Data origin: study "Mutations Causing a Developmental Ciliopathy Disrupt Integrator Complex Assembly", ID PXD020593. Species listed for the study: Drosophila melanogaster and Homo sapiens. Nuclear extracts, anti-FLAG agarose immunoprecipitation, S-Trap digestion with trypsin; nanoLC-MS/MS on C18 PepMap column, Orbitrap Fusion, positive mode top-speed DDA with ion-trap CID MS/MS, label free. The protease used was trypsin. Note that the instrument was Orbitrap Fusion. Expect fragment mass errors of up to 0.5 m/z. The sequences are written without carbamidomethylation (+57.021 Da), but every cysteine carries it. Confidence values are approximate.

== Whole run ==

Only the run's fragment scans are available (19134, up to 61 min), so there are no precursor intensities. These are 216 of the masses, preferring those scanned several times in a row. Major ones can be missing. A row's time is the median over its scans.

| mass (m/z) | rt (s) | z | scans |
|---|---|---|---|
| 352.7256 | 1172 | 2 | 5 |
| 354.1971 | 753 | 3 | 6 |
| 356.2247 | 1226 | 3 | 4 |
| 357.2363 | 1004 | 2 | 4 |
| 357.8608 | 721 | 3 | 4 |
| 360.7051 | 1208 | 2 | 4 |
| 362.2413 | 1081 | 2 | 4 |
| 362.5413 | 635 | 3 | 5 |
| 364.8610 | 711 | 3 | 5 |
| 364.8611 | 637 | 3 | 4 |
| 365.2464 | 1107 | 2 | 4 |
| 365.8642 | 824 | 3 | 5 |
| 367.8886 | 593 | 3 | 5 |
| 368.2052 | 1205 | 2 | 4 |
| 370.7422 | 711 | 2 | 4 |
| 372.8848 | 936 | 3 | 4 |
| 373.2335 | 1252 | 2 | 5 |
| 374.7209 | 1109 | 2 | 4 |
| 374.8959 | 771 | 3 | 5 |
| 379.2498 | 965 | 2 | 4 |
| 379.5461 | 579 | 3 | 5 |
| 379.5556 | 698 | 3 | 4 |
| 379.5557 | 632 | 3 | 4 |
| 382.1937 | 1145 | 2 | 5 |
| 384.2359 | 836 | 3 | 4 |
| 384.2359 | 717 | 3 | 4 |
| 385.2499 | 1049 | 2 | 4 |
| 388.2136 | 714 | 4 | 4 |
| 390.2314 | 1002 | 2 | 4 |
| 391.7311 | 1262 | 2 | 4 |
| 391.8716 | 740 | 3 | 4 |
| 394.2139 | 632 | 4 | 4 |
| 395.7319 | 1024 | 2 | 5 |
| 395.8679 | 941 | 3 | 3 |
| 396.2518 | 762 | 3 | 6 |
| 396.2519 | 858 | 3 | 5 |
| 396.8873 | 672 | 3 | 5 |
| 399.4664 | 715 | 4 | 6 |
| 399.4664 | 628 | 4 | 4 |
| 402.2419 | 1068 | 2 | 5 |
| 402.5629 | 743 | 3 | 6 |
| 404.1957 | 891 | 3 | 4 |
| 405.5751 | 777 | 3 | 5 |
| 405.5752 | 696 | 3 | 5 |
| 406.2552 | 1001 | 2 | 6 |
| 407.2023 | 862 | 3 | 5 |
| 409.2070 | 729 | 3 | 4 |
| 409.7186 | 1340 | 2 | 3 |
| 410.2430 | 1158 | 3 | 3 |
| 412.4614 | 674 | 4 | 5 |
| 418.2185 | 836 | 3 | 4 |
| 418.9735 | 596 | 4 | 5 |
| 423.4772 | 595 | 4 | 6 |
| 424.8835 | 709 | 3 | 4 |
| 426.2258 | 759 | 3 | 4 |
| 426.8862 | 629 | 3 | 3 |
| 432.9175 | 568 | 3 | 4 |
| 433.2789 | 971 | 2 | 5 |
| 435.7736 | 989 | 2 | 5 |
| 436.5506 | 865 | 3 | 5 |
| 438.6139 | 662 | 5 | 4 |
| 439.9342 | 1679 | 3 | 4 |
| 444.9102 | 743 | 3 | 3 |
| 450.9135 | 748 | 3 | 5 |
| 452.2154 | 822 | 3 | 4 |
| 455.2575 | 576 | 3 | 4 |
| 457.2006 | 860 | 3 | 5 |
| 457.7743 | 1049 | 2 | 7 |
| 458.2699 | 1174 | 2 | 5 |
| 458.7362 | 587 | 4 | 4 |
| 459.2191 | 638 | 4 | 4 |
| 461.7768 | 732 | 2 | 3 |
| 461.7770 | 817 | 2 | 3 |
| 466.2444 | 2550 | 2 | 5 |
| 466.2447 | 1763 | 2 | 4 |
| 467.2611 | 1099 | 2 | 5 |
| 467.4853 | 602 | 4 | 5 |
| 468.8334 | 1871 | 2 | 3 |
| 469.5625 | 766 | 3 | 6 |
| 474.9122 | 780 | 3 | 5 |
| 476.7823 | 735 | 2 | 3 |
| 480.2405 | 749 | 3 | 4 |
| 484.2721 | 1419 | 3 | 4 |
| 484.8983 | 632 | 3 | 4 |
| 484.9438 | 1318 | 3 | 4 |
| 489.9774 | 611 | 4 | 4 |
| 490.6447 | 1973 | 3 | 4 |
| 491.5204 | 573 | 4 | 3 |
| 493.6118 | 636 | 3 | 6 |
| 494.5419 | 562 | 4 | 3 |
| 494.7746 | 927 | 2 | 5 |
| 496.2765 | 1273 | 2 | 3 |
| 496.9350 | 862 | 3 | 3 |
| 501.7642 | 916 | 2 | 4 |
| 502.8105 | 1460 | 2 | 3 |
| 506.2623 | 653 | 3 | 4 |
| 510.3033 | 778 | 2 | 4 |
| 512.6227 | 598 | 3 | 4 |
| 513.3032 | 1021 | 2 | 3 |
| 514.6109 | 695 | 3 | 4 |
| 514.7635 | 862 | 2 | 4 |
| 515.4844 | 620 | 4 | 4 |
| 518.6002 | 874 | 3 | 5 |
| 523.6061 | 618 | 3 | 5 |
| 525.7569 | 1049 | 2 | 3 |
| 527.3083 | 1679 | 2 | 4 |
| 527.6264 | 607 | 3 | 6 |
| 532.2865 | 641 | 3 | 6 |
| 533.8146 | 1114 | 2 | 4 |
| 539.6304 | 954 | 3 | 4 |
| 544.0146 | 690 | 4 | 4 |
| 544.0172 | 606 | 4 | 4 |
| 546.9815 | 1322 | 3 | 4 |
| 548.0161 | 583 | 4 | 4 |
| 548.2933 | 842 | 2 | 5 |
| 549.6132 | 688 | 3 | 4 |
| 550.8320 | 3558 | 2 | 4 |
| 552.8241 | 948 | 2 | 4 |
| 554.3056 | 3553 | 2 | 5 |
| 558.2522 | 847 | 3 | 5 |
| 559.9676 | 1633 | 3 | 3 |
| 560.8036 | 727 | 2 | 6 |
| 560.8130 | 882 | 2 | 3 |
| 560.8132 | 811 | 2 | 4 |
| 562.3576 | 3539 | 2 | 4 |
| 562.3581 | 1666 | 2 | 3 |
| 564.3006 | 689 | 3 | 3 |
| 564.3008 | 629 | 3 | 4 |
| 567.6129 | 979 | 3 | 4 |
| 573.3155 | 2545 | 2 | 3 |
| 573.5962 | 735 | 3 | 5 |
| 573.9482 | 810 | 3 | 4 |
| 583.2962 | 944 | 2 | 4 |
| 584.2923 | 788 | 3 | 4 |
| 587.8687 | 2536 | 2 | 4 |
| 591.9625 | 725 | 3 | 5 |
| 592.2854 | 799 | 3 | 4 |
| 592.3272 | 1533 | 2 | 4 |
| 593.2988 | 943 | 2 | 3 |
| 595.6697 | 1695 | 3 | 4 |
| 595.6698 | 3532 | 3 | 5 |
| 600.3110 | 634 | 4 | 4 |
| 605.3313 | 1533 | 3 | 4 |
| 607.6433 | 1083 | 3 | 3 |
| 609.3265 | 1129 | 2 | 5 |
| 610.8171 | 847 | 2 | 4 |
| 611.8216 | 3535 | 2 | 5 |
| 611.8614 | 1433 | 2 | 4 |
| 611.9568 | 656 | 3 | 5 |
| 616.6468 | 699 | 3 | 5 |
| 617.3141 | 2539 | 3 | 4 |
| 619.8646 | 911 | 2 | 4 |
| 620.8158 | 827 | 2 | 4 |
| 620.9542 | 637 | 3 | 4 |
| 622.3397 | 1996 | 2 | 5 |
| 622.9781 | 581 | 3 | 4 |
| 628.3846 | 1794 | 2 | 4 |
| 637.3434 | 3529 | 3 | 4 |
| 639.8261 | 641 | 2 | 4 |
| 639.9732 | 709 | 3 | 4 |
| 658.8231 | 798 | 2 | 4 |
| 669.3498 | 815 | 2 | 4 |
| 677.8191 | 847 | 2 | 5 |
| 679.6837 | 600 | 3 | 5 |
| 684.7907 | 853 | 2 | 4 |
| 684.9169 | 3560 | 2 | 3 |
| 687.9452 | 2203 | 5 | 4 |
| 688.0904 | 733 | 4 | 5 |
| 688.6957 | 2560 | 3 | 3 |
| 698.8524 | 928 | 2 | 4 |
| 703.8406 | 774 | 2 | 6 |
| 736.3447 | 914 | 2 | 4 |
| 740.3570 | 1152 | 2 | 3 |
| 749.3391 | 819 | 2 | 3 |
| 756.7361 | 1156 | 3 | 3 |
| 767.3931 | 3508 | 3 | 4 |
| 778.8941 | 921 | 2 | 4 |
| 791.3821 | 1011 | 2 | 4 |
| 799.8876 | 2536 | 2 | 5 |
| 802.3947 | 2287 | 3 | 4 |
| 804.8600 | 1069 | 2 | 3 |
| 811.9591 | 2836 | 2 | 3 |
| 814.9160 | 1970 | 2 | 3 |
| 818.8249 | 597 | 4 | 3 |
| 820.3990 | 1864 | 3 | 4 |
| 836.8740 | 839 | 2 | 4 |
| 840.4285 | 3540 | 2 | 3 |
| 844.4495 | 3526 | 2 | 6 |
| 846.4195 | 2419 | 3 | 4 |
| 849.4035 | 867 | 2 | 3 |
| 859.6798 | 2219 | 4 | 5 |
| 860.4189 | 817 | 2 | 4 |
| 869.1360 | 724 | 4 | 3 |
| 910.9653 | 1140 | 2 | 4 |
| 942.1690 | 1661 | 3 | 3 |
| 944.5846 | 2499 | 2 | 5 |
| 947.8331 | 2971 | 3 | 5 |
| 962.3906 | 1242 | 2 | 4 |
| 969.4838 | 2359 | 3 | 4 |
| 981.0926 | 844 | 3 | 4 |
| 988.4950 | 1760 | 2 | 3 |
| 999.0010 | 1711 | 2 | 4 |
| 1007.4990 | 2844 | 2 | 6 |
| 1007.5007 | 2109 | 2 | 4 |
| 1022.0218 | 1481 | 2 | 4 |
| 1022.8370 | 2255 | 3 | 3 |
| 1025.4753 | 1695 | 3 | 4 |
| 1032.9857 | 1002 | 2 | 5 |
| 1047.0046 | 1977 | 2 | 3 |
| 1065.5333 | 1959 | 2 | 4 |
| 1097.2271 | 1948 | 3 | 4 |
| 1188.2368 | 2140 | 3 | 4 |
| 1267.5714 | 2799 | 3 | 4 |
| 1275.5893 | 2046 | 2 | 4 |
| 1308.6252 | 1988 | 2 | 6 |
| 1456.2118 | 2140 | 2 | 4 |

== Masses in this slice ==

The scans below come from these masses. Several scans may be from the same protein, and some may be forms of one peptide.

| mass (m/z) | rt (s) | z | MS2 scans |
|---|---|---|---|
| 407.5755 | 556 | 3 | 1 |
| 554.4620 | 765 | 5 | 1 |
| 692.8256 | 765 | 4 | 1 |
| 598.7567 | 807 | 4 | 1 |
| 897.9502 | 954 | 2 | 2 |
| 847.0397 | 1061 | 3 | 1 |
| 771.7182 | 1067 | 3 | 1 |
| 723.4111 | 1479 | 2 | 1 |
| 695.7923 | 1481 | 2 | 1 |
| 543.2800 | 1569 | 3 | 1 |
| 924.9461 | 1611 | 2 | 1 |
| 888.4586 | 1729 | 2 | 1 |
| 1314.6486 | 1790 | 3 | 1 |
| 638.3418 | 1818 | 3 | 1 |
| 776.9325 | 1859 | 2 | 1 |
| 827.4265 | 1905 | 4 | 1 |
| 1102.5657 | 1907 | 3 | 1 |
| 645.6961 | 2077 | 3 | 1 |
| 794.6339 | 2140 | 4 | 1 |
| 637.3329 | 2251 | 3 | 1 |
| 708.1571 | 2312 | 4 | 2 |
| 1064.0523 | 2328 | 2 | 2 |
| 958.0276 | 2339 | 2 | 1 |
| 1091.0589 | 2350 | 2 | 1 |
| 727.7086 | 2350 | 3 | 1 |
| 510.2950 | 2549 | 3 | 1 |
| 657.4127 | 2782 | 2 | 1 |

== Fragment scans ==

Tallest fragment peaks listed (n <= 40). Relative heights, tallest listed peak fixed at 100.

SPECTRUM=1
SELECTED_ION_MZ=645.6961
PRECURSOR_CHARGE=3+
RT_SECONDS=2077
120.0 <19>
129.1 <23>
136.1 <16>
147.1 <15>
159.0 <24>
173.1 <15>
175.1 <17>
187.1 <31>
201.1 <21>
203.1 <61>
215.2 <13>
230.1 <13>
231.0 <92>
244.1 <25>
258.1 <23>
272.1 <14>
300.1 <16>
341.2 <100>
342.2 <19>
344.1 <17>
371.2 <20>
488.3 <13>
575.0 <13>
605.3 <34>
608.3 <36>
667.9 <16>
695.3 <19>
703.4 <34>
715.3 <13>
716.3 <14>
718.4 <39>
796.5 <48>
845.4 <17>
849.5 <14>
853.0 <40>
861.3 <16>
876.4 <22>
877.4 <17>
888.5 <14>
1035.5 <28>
Matched peaks: 147.1 is y1 +K; 244.1 is y2 +P; 341.2 is y3 +P; 608.3 is y6 +PGL; 849.5 is y8 +KL; 1035.5 is y10 +AD; 575.0 is y11²⁺ +L; 667.9 is y12²⁺ +W; 796.5 is y14²⁺ +WA; 853.0 is y15²⁺ +L; 231.0 is b2 +TE; 344.1 is b3 +L; 129.1 is y1-H2O; 203.1 is a2; 703.4 is y13²⁺ or y7-H2O; 159.0 is Imm-W
Peptide candidates:
#1 TELWAWLADKLPGLPPK, probability 99%

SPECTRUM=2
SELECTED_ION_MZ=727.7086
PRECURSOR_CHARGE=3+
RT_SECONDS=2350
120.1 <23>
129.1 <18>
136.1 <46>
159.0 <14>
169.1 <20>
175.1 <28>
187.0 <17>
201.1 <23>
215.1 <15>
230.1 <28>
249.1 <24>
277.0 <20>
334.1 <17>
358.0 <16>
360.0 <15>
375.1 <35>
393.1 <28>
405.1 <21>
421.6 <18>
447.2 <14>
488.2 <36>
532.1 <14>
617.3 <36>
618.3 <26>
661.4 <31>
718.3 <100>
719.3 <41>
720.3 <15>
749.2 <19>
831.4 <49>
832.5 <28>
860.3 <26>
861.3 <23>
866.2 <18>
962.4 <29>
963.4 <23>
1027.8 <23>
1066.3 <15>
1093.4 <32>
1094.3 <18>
Matched peaks: 175.1 is y1 +R; 375.1 is y3 +AE; 488.2 is y4 +L; 617.3 is y5 +E; 718.3 is y6 +T; 831.4 is y7 +I; 962.4 is y8 +M; 1093.4 is y9 +M; 661.4 is y11²⁺ +PM; 277.0 is b2 +LY; 334.1 is b3 +G; 860.3 is b8; 249.1 is a2; 405.1 is a4; 136.1 is Imm-Y; 719.3 is y6 isotope; 832.5 is y7 isotope; 963.4 is y8 isotope; 1094.3 is y9 isotope
Peptide candidates:
#1 LYGVVLSQPMMMITELAER, probability 99%

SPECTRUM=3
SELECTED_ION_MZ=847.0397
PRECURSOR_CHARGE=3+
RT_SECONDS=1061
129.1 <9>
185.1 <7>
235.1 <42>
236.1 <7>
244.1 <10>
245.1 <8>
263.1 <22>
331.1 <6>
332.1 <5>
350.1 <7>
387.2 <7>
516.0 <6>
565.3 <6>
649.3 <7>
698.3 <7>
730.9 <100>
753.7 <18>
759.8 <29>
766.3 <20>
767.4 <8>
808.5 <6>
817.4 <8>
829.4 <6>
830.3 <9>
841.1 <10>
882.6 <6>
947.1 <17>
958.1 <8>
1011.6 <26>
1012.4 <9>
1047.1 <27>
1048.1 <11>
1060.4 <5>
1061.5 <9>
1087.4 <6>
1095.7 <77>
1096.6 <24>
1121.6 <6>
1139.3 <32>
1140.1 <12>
Matched peaks: 565.3 is y4; 882.6 is y13²⁺; 947.1 is y14²⁺ +E; 1011.6 is y15²⁺ +E; 1047.1 is y16²⁺ +A; 698.3 is y16³⁺; 1095.7 is y17²⁺ +P; 730.9 is y17³⁺; 1139.3 is y18²⁺ +S; 759.8 is y18³⁺; 263.1 is b2 +DF; 350.1 is b3 +S; 516.0 is b13³⁺; 830.3 is b14²⁺ +N; 129.1 is y1-H2O; 387.2 is y3-H2O; 235.1 is a2; 753.7 is y11²⁺ or y18-H2O³⁺; 841.1 is precursor-H2O³⁺
Peptide candidates:
#1 DFSPAEEEQVRKENEWCEEK, probability 99%

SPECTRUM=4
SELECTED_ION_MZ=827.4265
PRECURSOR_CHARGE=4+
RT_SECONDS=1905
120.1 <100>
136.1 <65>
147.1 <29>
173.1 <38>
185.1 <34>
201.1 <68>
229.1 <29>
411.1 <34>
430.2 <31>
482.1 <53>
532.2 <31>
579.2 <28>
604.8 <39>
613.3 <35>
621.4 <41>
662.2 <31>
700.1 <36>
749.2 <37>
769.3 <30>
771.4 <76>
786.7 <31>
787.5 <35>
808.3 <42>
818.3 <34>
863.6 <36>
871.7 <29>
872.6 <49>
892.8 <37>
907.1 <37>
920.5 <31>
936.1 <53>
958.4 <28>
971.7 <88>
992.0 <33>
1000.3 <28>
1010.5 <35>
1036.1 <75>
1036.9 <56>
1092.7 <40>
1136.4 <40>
Matched peaks: 147.1 is y1 +K; 430.2 is y4 +PSV; 700.1 is y13²⁺; 808.3 is y15²⁺ +ES; 871.7 is y16²⁺ +Q; 936.1 is y17²⁺ +Q; 971.7 is y18²⁺ +A; 1092.7 is y20²⁺ +LE; 1136.4 is y21²⁺ +S; 201.1 is b2 +EA; 613.3 is b6; 229.1 is y2-NH3; 769.3 is y7-NH3; 173.1 is a2; 1036.1 is y19²⁺ or y29³⁺; 136.1 is Imm-Y
Peptide candidates:
#1 EAIDAIYASTSLEAQQESIVESLANKNPSVK at M+1, probability 90%

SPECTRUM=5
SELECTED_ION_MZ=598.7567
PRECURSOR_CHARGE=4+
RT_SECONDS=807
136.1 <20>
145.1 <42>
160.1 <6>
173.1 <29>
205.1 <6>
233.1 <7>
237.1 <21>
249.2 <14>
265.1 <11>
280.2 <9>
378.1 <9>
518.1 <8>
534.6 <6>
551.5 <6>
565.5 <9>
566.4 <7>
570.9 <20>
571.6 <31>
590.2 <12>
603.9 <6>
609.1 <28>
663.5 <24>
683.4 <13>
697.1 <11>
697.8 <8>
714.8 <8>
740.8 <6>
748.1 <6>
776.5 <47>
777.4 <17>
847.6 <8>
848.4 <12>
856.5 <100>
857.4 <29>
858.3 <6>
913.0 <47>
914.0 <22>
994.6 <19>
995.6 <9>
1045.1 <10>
Matched peaks: 280.2 is y4²⁺; 534.6 is y8²⁺; 683.4 is y10²⁺ +CH; 748.1 is y11²⁺ +E; 776.5 is y12²⁺ +G; 518.1 is y12³⁺; 856.5 is y13²⁺ +C; 571.6 is y13³⁺; 913.0 is y14²⁺ +I; 609.1 is y14³⁺; 994.6 is y15²⁺ +Y; 1045.1 is y16²⁺ +T; 697.1 is y16³⁺; 740.8 is y17³⁺ +M; 173.1 is b2 +TA; 847.6 is y13-H2O²⁺; 145.1 is a2; 136.1 is Imm-Y
Peptide candidates:
#1 TAMTYICGECHHENEMRPR, probability 99%

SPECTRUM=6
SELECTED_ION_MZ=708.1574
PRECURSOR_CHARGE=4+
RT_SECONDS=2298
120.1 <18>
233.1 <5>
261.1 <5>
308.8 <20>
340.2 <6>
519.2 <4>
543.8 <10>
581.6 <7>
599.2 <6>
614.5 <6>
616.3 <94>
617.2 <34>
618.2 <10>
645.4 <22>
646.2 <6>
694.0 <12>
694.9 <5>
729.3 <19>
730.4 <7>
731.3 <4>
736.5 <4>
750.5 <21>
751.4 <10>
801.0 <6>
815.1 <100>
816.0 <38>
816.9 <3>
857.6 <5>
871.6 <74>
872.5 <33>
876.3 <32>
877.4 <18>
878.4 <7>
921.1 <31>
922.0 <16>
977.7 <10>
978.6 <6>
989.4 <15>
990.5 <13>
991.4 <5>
Matched peaks: 519.2 is y4; 616.3 is y5 +P; 308.8 is y5²⁺; 729.3 is y6 +L; 876.3 is y7 +F; 989.4 is y8 +L; 645.4 is b12²⁺; 694.0 is b13²⁺ +P; 750.5 is b14²⁺ +L; 815.1 is b15²⁺ +E; 543.8 is b15³⁺; 871.6 is b16²⁺ +L; 921.1 is b17²⁺ +V; 614.5 is b17³⁺; 977.7 is b18²⁺ +L; 599.2 is y5-NH3; 120.1 is Imm-F; 617.2 is y5 isotope; 730.4 is y6 isotope; 877.4 is y7 isotope
Peptide candidates:
#1 KAQLVVIAHDVDPLELVLFLPALCR, probability 99%

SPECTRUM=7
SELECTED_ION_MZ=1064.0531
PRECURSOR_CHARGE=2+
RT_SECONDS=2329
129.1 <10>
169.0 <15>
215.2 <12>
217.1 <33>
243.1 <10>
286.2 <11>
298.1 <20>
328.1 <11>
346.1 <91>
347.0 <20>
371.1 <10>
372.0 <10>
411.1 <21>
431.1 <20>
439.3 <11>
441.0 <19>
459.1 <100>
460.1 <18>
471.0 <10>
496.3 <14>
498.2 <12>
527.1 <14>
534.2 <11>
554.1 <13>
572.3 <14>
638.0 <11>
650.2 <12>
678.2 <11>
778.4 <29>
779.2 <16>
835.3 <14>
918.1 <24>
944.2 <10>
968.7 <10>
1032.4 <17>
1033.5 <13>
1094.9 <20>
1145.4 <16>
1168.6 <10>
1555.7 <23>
Matched peaks: 534.2 is y4; 1032.4 is y9; 1145.4 is y10 +L; 1555.7 is y14; 778.4 is y14²⁺; 835.3 is y15²⁺ +L; 217.1 is b2 +SE; 346.1 is b3 +E; 459.1 is b4 +I; 572.3 is b5 +L; 129.1 is y1-H2O; 328.1 is b3-H2O; 441.0 is b4-H2O; 554.1 is b5-H2O; 431.1 is a4; 460.1 is b4 isotope; 1033.5 is y9 isotope
Peptide candidates:
#1 SEEILPAEILNGLVDSNWK, probability 90%

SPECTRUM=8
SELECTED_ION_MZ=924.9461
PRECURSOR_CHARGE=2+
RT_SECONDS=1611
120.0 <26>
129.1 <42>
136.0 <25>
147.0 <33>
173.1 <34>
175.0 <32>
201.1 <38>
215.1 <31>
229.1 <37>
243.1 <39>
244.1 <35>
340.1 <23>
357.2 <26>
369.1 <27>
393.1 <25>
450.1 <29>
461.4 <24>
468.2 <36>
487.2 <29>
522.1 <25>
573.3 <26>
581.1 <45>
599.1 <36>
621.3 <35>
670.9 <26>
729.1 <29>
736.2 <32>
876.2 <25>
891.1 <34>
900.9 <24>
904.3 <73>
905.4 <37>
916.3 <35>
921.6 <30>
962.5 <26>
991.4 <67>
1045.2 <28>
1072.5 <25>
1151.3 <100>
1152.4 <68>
Matched peaks: 175.0 is y1 +R; 393.1 is y3 +SM; 522.1 is y4 +E; 621.3 is y5 +V; 736.2 is y6 +D; 904.3 is y8 +PA; 991.4 is y9 +S; 1151.3 is y10 +C; 243.1 is b2 +EL; 599.1 is b6; 487.2 is y9-H2O²⁺; 468.2 is b5-H2O; 215.1 is a2; 916.3 is precursor-H2O²⁺; 905.4 is y8 isotope; 1152.4 is y10 isotope
Peptide candidates:
#1 ELVGSLVCSPADVESMR, probability 99%

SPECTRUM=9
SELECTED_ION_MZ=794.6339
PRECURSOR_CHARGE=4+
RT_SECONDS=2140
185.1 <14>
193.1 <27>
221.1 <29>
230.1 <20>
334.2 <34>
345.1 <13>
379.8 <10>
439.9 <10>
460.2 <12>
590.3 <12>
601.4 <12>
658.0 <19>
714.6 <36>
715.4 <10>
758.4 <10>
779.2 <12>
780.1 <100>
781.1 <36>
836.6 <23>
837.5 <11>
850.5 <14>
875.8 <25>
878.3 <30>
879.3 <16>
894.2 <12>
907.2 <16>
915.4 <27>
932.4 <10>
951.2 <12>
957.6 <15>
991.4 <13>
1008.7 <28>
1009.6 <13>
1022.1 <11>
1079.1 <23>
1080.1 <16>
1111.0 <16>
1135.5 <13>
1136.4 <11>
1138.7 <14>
Matched peaks: 460.2 is y4; 850.5 is y14²⁺; 957.6 is y16²⁺ +TL; 1079.1 is y18²⁺ +DQ; 915.4 is y23³⁺; 221.1 is b2 +GY; 334.2 is b3 +L; 345.1 is y3-H2O; 193.1 is a2; 907.2 is y15²⁺ or y8
Peptide candidates:
#1 GYLVTQDELDQTLEQFKEMFGDKPSEK, probability 90%

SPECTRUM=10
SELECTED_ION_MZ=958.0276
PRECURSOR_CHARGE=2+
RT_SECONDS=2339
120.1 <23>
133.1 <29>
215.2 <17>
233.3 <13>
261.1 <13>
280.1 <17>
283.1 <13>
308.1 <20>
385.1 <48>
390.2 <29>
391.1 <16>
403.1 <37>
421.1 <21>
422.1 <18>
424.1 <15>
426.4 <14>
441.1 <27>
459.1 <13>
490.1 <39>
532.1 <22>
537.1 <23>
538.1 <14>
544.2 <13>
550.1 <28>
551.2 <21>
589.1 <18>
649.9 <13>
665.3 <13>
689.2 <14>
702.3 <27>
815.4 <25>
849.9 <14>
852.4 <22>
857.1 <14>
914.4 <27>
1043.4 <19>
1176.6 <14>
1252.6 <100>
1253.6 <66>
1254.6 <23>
Matched peaks: 490.1 is y4; 589.1 is y5 +V; 702.3 is y6 +L; 815.4 is y7 +L; 914.4 is y8 +V; 1252.6 is y11 +PLQ; 550.1 is b4; 532.1 is b4-H2O; 385.1 is y3-H2O or b3-H2O; 403.1 is y3 or b3; 120.1 is Imm-F; 1253.6 is y11 isotope
Peptide candidates:
#1 EICFLPLQVLLVSNNR, probability 98%

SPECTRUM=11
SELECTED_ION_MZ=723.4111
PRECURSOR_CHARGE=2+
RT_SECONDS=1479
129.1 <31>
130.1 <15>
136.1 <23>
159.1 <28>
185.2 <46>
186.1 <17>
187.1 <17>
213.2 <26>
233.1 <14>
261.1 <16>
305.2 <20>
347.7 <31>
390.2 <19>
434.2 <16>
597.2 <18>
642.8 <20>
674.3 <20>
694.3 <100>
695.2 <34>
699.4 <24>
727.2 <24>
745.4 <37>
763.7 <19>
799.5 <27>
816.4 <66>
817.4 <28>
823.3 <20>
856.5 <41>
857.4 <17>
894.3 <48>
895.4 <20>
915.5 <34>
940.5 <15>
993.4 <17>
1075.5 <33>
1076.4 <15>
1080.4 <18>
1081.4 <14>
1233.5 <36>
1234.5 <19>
Matched peaks: 674.3 is y6; 745.4 is y7 +A; 816.4 is y8 +A; 915.5 is y9 +V; 1075.5 is y10 +C; 1233.5 is y12 +SA; 213.2 is b2 +IV; 185.2 is a2; 817.4 is y8 isotope; 1076.4 is y10 isotope; 1234.5 is y12 isotope
Peptide candidates:
#1 IVSACVAATTLALR, probability 90%

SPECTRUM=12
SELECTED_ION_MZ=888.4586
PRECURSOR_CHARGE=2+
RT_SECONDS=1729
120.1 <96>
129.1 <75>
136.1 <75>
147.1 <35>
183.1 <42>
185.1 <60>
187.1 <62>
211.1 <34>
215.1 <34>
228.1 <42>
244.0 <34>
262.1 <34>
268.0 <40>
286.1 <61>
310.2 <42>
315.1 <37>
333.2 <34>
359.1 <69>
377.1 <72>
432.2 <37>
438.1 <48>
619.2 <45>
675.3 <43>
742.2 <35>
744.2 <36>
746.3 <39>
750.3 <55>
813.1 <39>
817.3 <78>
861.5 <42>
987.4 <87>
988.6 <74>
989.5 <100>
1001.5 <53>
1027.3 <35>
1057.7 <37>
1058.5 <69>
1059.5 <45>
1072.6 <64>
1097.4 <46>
Matched peaks: 147.1 is y1 +K; 1058.5 is y10; 377.1 is b3 +DCT; 619.2 is b5 +IE; 228.1 is y2-H2O; 359.1 is b3-H2O; 987.4 is b9 or y9; 1059.5 is y10 isotope
Peptide candidates:
#1 DCTIEVAPTSTILEVK, probability 90%

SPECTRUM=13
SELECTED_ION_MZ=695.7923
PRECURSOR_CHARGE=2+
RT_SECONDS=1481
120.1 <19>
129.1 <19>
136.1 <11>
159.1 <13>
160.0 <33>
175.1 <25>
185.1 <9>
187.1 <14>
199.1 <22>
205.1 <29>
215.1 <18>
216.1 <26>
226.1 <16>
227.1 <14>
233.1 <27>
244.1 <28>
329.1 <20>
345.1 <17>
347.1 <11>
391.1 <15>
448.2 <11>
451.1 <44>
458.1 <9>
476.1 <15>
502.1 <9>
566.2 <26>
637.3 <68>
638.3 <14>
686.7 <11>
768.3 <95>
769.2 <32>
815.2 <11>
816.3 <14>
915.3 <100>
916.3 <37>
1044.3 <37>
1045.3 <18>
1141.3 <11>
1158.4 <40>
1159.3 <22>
Matched peaks: 175.1 is y1 +R; 451.1 is y3 +FE; 566.2 is y4 +D; 637.3 is y5 +A; 768.3 is y6 +M; 915.3 is y7 +F; 1044.3 is y8 +E; 1158.4 is y9 +N; 233.1 is b2 +MT; 347.1 is b3 +N; 476.1 is b4 +E; 1141.3 is y9-NH3; 215.1 is b2-H2O; 329.1 is b3-H2O; 458.1 is b4-H2O; 205.1 is a2; 448.2 is a4; 686.7 is precursor-H2O²⁺; 120.1 is Imm-F; 638.3 is y5 isotope; 769.2 is y6 isotope; 916.3 is y7 isotope; 1045.3 is y8 isotope; 1159.3 is y9 isotope
Peptide candidates:
#1 MTNEFMADFER, probability 99%

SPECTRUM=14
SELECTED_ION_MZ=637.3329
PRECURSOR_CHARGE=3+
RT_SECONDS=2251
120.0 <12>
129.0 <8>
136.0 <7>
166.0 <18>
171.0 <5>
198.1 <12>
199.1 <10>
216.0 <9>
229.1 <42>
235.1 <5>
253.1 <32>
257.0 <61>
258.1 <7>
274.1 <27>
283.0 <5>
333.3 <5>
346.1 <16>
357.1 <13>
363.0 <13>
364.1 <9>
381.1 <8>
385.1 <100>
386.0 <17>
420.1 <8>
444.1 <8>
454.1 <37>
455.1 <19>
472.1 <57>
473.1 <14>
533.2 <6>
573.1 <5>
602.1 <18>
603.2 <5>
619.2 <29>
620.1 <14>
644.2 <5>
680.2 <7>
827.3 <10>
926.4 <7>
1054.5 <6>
Matched peaks: 333.3 is y3 +GEK; 420.1 is y4 +S; 533.2 is y5 +L; 680.2 is y6 +F; 827.3 is y7 +F; 926.4 is y8 +V; 1054.5 is y9 +Q; 257.0 is b3 +NAA; 644.2 is b6 +LNC; 229.1 is a3; 129.0 is y1-H2O or b3²⁺; 120.0 is Imm-F
Peptide candidates:
#1 NAALNCIVQVFFLSGEK, probability 99%

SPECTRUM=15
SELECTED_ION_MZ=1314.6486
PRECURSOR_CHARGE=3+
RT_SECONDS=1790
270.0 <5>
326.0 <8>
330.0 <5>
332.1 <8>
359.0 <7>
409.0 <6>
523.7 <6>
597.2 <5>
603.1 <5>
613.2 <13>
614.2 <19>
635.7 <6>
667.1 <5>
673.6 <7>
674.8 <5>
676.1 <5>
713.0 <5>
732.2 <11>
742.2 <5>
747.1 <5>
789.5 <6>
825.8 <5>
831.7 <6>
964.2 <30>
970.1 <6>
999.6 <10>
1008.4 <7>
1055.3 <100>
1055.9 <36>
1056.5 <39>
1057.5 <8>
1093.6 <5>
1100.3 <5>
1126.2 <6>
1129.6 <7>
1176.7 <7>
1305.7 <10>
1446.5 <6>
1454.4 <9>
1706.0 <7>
Matched peaks: nothing assigned
Peptide candidates: none found

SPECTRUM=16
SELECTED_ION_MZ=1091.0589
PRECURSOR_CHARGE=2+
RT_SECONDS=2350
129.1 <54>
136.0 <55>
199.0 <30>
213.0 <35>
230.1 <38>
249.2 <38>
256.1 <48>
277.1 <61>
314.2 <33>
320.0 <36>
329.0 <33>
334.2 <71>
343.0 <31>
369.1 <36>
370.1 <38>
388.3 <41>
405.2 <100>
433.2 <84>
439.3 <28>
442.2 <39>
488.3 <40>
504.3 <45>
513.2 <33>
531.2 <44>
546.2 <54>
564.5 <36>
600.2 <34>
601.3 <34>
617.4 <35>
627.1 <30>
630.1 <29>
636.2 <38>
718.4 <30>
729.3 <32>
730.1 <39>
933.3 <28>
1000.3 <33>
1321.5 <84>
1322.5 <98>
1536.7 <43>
Same neutral mass as scan 2, at another charge and at about the same time. Recurring here: that scan's b2, b3, y4, y5 and y6.
Matched peaks: 488.3 is y4; 617.4 is y5 +E; 718.4 is y6 +T; 1321.5 is y11; 1536.7 is y13 +SQ; 277.1 is b2 +LY; 334.2 is b3 +G; 433.2 is b4 +V; 249.2 is a2; 405.2 is a4; 504.3 is a5; 136.0 is Imm-Y
Peptide candidates:
#1 LYGVVLSQPMMMITELAER, probability 90%

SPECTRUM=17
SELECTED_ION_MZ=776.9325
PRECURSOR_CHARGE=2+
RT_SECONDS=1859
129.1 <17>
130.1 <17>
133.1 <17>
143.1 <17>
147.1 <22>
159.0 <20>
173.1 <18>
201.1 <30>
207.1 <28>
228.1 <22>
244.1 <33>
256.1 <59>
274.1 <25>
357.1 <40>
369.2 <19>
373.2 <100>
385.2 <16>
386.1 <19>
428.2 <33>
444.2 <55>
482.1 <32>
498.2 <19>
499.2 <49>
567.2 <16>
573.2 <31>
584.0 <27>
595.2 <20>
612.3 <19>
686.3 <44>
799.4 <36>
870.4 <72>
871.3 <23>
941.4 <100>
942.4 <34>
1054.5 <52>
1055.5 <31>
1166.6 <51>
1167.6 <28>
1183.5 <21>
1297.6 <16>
Matched peaks: 147.1 is y1 +K; 373.2 is y3 +PE; 444.2 is y4 +A; 573.2 is y5 +E; 686.3 is y6 +I; 799.4 is y7 +I; 870.4 is y8 +A; 941.4 is y9 +A; 1054.5 is y10 +L; 1183.5 is y11 +E; 1297.6 is y12 +N; 143.1 is b2 +AA; 256.1 is b3 +I; 499.2 is b5 +NE; 612.3 is b6 +L; 1166.6 is y11-NH3; 482.1 is b5-NH3; 595.2 is b6-NH3; 228.1 is a3; 871.3 is y8 isotope; 942.4 is y9 isotope; 1055.5 is y10 isotope; 1167.6 is y11-NH3 isotope
Peptide candidates:
#1 AAINELAAIIEAPEK, probability 99%

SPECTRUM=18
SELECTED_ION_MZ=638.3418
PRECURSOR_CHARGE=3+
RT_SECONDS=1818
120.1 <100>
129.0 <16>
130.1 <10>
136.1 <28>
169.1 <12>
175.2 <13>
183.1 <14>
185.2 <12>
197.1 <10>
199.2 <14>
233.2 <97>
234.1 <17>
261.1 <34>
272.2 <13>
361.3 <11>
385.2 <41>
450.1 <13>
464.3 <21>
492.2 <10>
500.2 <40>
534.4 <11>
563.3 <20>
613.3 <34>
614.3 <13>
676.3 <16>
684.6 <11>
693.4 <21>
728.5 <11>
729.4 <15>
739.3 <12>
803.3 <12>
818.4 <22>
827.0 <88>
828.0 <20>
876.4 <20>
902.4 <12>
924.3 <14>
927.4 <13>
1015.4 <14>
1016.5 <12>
Matched peaks: 175.2 is y1 +R; 272.2 is y2 +P; 385.2 is y3 +L; 500.2 is y4 +D; 613.3 is y5 +L; 693.4 is y11²⁺; 729.4 is y12²⁺ +A; 827.0 is y14²⁺ +PV; 261.1 is b2 +FL; 233.2 is a2; 120.1 is Imm-F; 614.3 is y5 isotope
Peptide candidates:
#1 FLPVAHTCFNLLDLPR, probability 99%

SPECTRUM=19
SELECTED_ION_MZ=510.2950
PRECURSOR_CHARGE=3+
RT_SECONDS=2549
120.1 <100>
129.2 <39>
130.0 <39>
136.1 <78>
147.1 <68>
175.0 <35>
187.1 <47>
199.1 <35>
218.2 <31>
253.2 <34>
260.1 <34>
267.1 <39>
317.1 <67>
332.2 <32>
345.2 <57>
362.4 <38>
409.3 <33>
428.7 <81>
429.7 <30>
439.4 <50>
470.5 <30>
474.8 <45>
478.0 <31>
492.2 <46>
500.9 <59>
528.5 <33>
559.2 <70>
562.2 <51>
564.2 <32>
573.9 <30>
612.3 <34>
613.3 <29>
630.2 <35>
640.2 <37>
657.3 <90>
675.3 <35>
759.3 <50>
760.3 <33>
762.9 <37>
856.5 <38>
Matched peaks: 147.1 is y1 +K; 559.2 is y5; 630.2 is y6 +A; 759.3 is y7 +E; 657.3 is b5
Peptide candidates:
#1 KWQTLIEAIVEAK, probability 90%

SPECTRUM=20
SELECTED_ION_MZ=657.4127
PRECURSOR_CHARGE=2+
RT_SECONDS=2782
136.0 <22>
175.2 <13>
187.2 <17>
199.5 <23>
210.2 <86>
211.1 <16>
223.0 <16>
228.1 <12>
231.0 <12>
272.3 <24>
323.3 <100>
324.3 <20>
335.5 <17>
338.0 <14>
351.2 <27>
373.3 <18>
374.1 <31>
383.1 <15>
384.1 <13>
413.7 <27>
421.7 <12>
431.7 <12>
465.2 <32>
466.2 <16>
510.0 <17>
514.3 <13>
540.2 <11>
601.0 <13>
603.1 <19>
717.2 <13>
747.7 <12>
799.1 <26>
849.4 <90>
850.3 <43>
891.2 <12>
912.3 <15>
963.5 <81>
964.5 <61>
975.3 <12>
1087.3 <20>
Matched peaks: nothing assigned
Peptide candidates: no reliable match

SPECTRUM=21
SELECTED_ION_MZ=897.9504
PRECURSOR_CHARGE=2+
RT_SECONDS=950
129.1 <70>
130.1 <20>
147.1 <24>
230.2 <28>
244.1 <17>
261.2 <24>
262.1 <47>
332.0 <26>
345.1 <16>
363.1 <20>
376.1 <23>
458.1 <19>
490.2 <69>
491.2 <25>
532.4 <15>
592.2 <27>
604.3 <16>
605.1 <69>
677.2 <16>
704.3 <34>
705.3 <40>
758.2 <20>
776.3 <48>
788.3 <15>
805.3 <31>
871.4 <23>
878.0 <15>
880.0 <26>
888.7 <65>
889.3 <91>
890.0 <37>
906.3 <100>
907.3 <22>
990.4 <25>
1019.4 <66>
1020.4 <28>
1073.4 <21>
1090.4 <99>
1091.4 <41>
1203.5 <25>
Matched peaks: 147.1 is y1 +K; 262.1 is y2 +D; 376.1 is y3 +N; 490.2 is y4 +N; 605.1 is y5 +D; 704.3 is y6 +V; 805.3 is y7 +T; 906.3 is y8 +T; 1019.4 is y9 +L; 1090.4 is y10 +A; 1203.5 is y11 +L; 230.2 is b2 +KT; 491.2 is b4 +CT; 592.2 is b5 +T; 705.3 is b6 +L; 776.3 is b7 +A; 990.4 is b9 +LT; 129.1 is y1-H2O; 244.1 is y2-H2O; 788.3 is y7-NH3; 758.2 is b7-H2O; 871.4 is b8-H2O; 677.2 is a6; 1073.4 is y10-NH3 or b10-H2O; 888.7 is precursor-H2O²⁺; 907.3 is y8 isotope; 1020.4 is y9 isotope; 1091.4 is y10 isotope
Peptide candidates:
#1 KTCTTLALTTVDNNDK, probability 99%

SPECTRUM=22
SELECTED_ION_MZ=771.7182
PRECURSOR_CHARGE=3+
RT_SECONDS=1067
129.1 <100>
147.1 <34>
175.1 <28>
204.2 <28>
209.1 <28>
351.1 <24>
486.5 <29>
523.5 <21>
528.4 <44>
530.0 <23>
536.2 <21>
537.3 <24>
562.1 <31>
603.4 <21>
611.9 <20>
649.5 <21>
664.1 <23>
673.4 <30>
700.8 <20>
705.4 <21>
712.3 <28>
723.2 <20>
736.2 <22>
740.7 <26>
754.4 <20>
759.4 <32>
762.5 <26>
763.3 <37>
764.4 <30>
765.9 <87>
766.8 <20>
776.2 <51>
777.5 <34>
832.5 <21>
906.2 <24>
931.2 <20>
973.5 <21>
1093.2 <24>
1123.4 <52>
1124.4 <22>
Matched peaks: 147.1 is y1 +K; 204.2 is y2 +G; 351.1 is y3 +F; 536.2 is y5 +AN; 664.1 is y6 +K; 1123.4 is y10; 562.1 is y10²⁺; 611.9 is y11²⁺ +V; 1093.2 is y20²⁺; 705.4 is b6; 776.2 is b7 +A; 129.1 is y1-H2O; 537.3 is b10-H2O²⁺ or y15³⁺; 723.2 is b20³⁺ or y20-H2O³⁺; 765.9 is precursor-H2O³⁺; 1124.4 is y10 isotope
Peptide candidates:
#1 KTCTTLALTTVDNN(deam)DKANFGK, probability 40%
#2 KTCTTLALTTVDN(deam)NDKANFGK, probability 40%
#3 KTCTTLALTTVDNNDKAN(deam)FGK, probability 15%
Too few site-determining ions to place the modification firmly.

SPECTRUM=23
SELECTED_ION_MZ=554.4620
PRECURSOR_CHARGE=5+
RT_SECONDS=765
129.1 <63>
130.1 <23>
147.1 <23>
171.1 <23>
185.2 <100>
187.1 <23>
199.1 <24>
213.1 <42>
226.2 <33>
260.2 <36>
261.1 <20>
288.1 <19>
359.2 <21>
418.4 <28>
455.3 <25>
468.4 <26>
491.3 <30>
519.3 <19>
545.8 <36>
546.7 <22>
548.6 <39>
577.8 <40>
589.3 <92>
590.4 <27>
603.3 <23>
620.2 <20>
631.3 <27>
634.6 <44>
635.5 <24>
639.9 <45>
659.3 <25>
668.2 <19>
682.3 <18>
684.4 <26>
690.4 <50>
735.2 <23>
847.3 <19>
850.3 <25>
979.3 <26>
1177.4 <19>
Matched peaks: 147.1 is y1 +K; 491.3 is y4 +SKE; 620.2 is y5 +E; 735.2 is y6 +D; 850.3 is y7 +D; 979.3 is y8 +E; 1177.4 is y10 +PT; 589.3 is y10²⁺; 468.4 is y12³⁺ +PQ; 213.1 is b2 +VL; 129.1 is y1-H2O; 603.3 is y5-NH3; 690.4 is b6-H2O; 185.2 is a2
Peptide candidates:
#1 VLTWAHYHKDDPQPTEDDESKEK, probability 90%

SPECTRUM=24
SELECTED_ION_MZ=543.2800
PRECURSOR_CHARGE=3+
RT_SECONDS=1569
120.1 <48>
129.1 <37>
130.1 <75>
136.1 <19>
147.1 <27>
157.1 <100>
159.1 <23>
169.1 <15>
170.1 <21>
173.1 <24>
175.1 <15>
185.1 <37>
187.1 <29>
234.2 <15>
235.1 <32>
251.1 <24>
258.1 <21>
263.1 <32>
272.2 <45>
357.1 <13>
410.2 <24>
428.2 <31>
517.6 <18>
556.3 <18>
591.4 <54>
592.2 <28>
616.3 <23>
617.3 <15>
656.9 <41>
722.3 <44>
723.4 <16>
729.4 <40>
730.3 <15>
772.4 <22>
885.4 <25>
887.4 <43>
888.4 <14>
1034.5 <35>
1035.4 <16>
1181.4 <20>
Matched peaks: 147.1 is y1 +K; 428.2 is y4 +PAL; 556.3 is y5 +K; 772.4 is y7 +SE; 258.1 is y7³⁺; 887.4 is y8 +D; 1034.5 is y9 +F; 517.6 is y9²⁺; 1181.4 is y10 +F; 591.4 is y10²⁺; 656.9 is y11²⁺ +M; 722.3 is y12²⁺ +M; 185.1 is b2 +AL; 129.1 is y1-H2O; 410.2 is y4-H2O; 157.1 is a2; 120.1 is Imm-F; 888.4 is y8 isotope; 1035.4 is y9 isotope
Peptide candidates:
#1 ALMMFFDSEKPALK, probability 99%

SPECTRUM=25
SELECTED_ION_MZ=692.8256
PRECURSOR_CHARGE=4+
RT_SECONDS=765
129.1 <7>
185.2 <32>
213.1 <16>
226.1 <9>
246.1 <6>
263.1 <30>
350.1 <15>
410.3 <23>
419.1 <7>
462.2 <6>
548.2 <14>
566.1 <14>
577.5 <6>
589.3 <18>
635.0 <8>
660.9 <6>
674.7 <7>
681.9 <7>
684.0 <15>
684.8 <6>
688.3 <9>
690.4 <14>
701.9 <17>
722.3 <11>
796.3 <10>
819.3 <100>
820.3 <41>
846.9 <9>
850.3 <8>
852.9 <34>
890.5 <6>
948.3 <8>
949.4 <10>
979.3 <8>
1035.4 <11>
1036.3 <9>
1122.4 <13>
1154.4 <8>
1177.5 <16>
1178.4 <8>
Same neutral mass as scan 23, in a different charge state and at about the same time. Recurring here: that scan's b2, y7, y8, y10 and y10²⁺.
Matched peaks: 246.1 is y4²⁺; 850.3 is y7 +DDE; 979.3 is y8 +E; 1177.5 is y10 +PT; 589.3 is y10²⁺; 701.9 is y12²⁺ +PQ; 949.4 is y16²⁺; 819.3 is y20³⁺; 852.9 is y21³⁺ +T; 890.5 is y22³⁺ +L; 213.1 is b2 +VL; 684.0 is b11²⁺; 796.3 is b13²⁺ +PQ; 129.1 is y1-H2O; 846.9 is y21-H2O³⁺; 690.4 is b6-H2O; 674.7 is b11-H2O²⁺; 185.2 is a2; 688.3 is precursor-H2O⁴⁺; 1178.4 is y10 isotope
Peptide candidates:
#1 VLTWAHYHKDDPQPTEDDESKEK, probability 90%

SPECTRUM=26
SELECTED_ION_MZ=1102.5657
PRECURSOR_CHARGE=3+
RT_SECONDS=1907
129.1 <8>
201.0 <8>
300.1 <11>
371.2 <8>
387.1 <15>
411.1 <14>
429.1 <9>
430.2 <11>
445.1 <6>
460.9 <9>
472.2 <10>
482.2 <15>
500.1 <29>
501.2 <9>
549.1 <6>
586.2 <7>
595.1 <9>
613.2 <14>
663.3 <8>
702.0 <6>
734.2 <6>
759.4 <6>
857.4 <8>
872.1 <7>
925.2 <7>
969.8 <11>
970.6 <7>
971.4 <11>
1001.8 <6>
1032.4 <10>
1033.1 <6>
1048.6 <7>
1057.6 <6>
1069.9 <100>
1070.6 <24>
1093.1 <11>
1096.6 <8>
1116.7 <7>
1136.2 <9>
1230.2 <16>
Matched peaks: 430.2 is y4; 857.4 is y8; 1057.6 is y10 +SL; 872.1 is y16²⁺; 971.4 is y18²⁺ +AQ; 1136.2 is y21²⁺ +SLE; 1230.2 is y23²⁺ +ST; 201.0 is b2 +EA; 429.1 is b4 +ID; 500.1 is b5 +A; 613.2 is b6 +I; 129.1 is y1-H2O; 411.1 is b4-H2O; 482.2 is b5-H2O; 472.2 is a5; 1096.6 is precursor-H2O³⁺; 501.2 is b5 isotope
Peptide candidates:
#1 EAIDAIYASTSLEAQQESIVESLANKNPSVK, probability 90%

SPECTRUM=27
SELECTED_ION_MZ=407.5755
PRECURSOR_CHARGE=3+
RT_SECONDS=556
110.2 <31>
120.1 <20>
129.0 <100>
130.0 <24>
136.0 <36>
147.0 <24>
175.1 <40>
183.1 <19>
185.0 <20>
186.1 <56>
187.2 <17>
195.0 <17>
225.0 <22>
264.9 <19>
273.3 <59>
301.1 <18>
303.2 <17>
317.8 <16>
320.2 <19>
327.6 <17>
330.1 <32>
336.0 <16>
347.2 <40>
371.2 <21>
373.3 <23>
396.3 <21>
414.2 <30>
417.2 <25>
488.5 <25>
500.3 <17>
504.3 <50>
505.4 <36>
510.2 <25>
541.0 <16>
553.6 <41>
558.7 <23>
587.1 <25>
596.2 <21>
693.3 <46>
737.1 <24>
Matched peaks: 175.1 is y1 +R; 371.2 is y3 +PV; 596.2 is y5 +PK; 693.3 is y6 +P; 347.2 is y6²⁺; 317.8 is y8³⁺ +EK; 504.3 is y9²⁺ +G; 553.6 is y10²⁺ +V; 264.9 is b5²⁺; 510.2 is b5-H2O; 186.1 is a2
Peptide candidates:
#1 NVGEKPPKPVR, probability 99%

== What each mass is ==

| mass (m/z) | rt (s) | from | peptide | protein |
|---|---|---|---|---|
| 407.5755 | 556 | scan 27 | NVGEKPPKPVR | msps |
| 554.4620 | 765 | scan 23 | VLTWAHYHKDDPQPTEDDESKEK | SkpA |
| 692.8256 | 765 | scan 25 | VLTWAHYHKDDPQPTEDDESKEK | SkpA |
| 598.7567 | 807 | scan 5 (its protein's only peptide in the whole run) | TAMTYICGECHHENEMRPR | Polr2K (rests on one peptide) |
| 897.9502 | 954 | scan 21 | KTCTTLALTTVDNNDK | RpL7A |
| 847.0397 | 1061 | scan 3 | DFSPAEEEQVRKENEWCEEK | SkpA |
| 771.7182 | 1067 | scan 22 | KTCTTLALTTVDNN(deam)DKANFGK (site uncertain) | RpL7A |
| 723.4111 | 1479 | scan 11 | IVSACVAATTLALR | msps |
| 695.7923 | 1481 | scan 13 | MTNEFMADFER | RE23139p1 (Q9VEC8) |
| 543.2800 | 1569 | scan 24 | ALMMFFDSEKPALK | msps |
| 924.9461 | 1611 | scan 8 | ELVGSLVCSPADVESMR | Herc4 |
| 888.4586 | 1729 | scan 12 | DCTIEVAPTSTILEVK | RE23139p1 (Q9VEC8) |
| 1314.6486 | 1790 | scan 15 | unlabelled | - |
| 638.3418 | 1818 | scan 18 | FLPVAHTCFNLLDLPR | Herc4 |
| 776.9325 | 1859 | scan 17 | AAINELAAIIEAPEK | msps |
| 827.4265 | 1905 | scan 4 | EAIDAIYASTSLEAQQESIVESLANKNPSVK at M+1 | a variant or close relative of msps |
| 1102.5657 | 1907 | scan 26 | EAIDAIYASTSLEAQQESIVESLANKNPSVK | a variant or close relative of msps |
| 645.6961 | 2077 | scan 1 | TELWAWLADKLPGLPPK | msps |
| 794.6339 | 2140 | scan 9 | GYLVTQDELDQTLEQFKEMFGDKPSEK | Polr2E |
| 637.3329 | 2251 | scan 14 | NAALNCIVQVFFLSGEK | msps |
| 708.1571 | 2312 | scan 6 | KAQLVVIAHDVDPLELVLFLPALCR | RpL7A |
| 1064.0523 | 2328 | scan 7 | SEEILPAEILNGLVDSNWK | msps |
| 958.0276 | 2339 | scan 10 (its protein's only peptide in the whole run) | EICFLPLQVLLVSNNR | Lrch (rests on one peptide) |
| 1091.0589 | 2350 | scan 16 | LYGVVLSQPMMMITELAER | Ack |
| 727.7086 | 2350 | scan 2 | LYGVVLSQPMMMITELAER | Ack |
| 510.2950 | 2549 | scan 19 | KWQTLIEAIVEAK | RpS3A |
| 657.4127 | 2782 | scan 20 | unlabelled | - |

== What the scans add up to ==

- Scans 1, 4, 7, 11, 14, 17, 24, 26 and 27: 8 peptides of Protein mini spindles (msps, Q9VEZ3) or of its close relatives.
- Scans 3, 23 and 25: 2 peptides of GEO01111p1 (SkpA, O77430). These scans cover residues 57-79 and 143-162 of its 162 residues.
- Scans 6, 21 and 22: 3 peptides of Large ribosomal subunit protein eL8 (RpL7A, P46223). These scans cover residues 156-180 and 202-222 of its 271 residues.
- Scans 8 and 18: 2 peptides of HECT and RLD domain containing E3 ubiquitin ligase 4, isoform C (Herc4, E8NHA2). These scans cover residues 503-519 and 1023-1038 of its 1062 residues.
- Scans 12 and 13: 2 peptides of RE23139p1 (CG32920, Q9VEC8). These scans cover residues 12-27 and 97-107 of its 130 residues.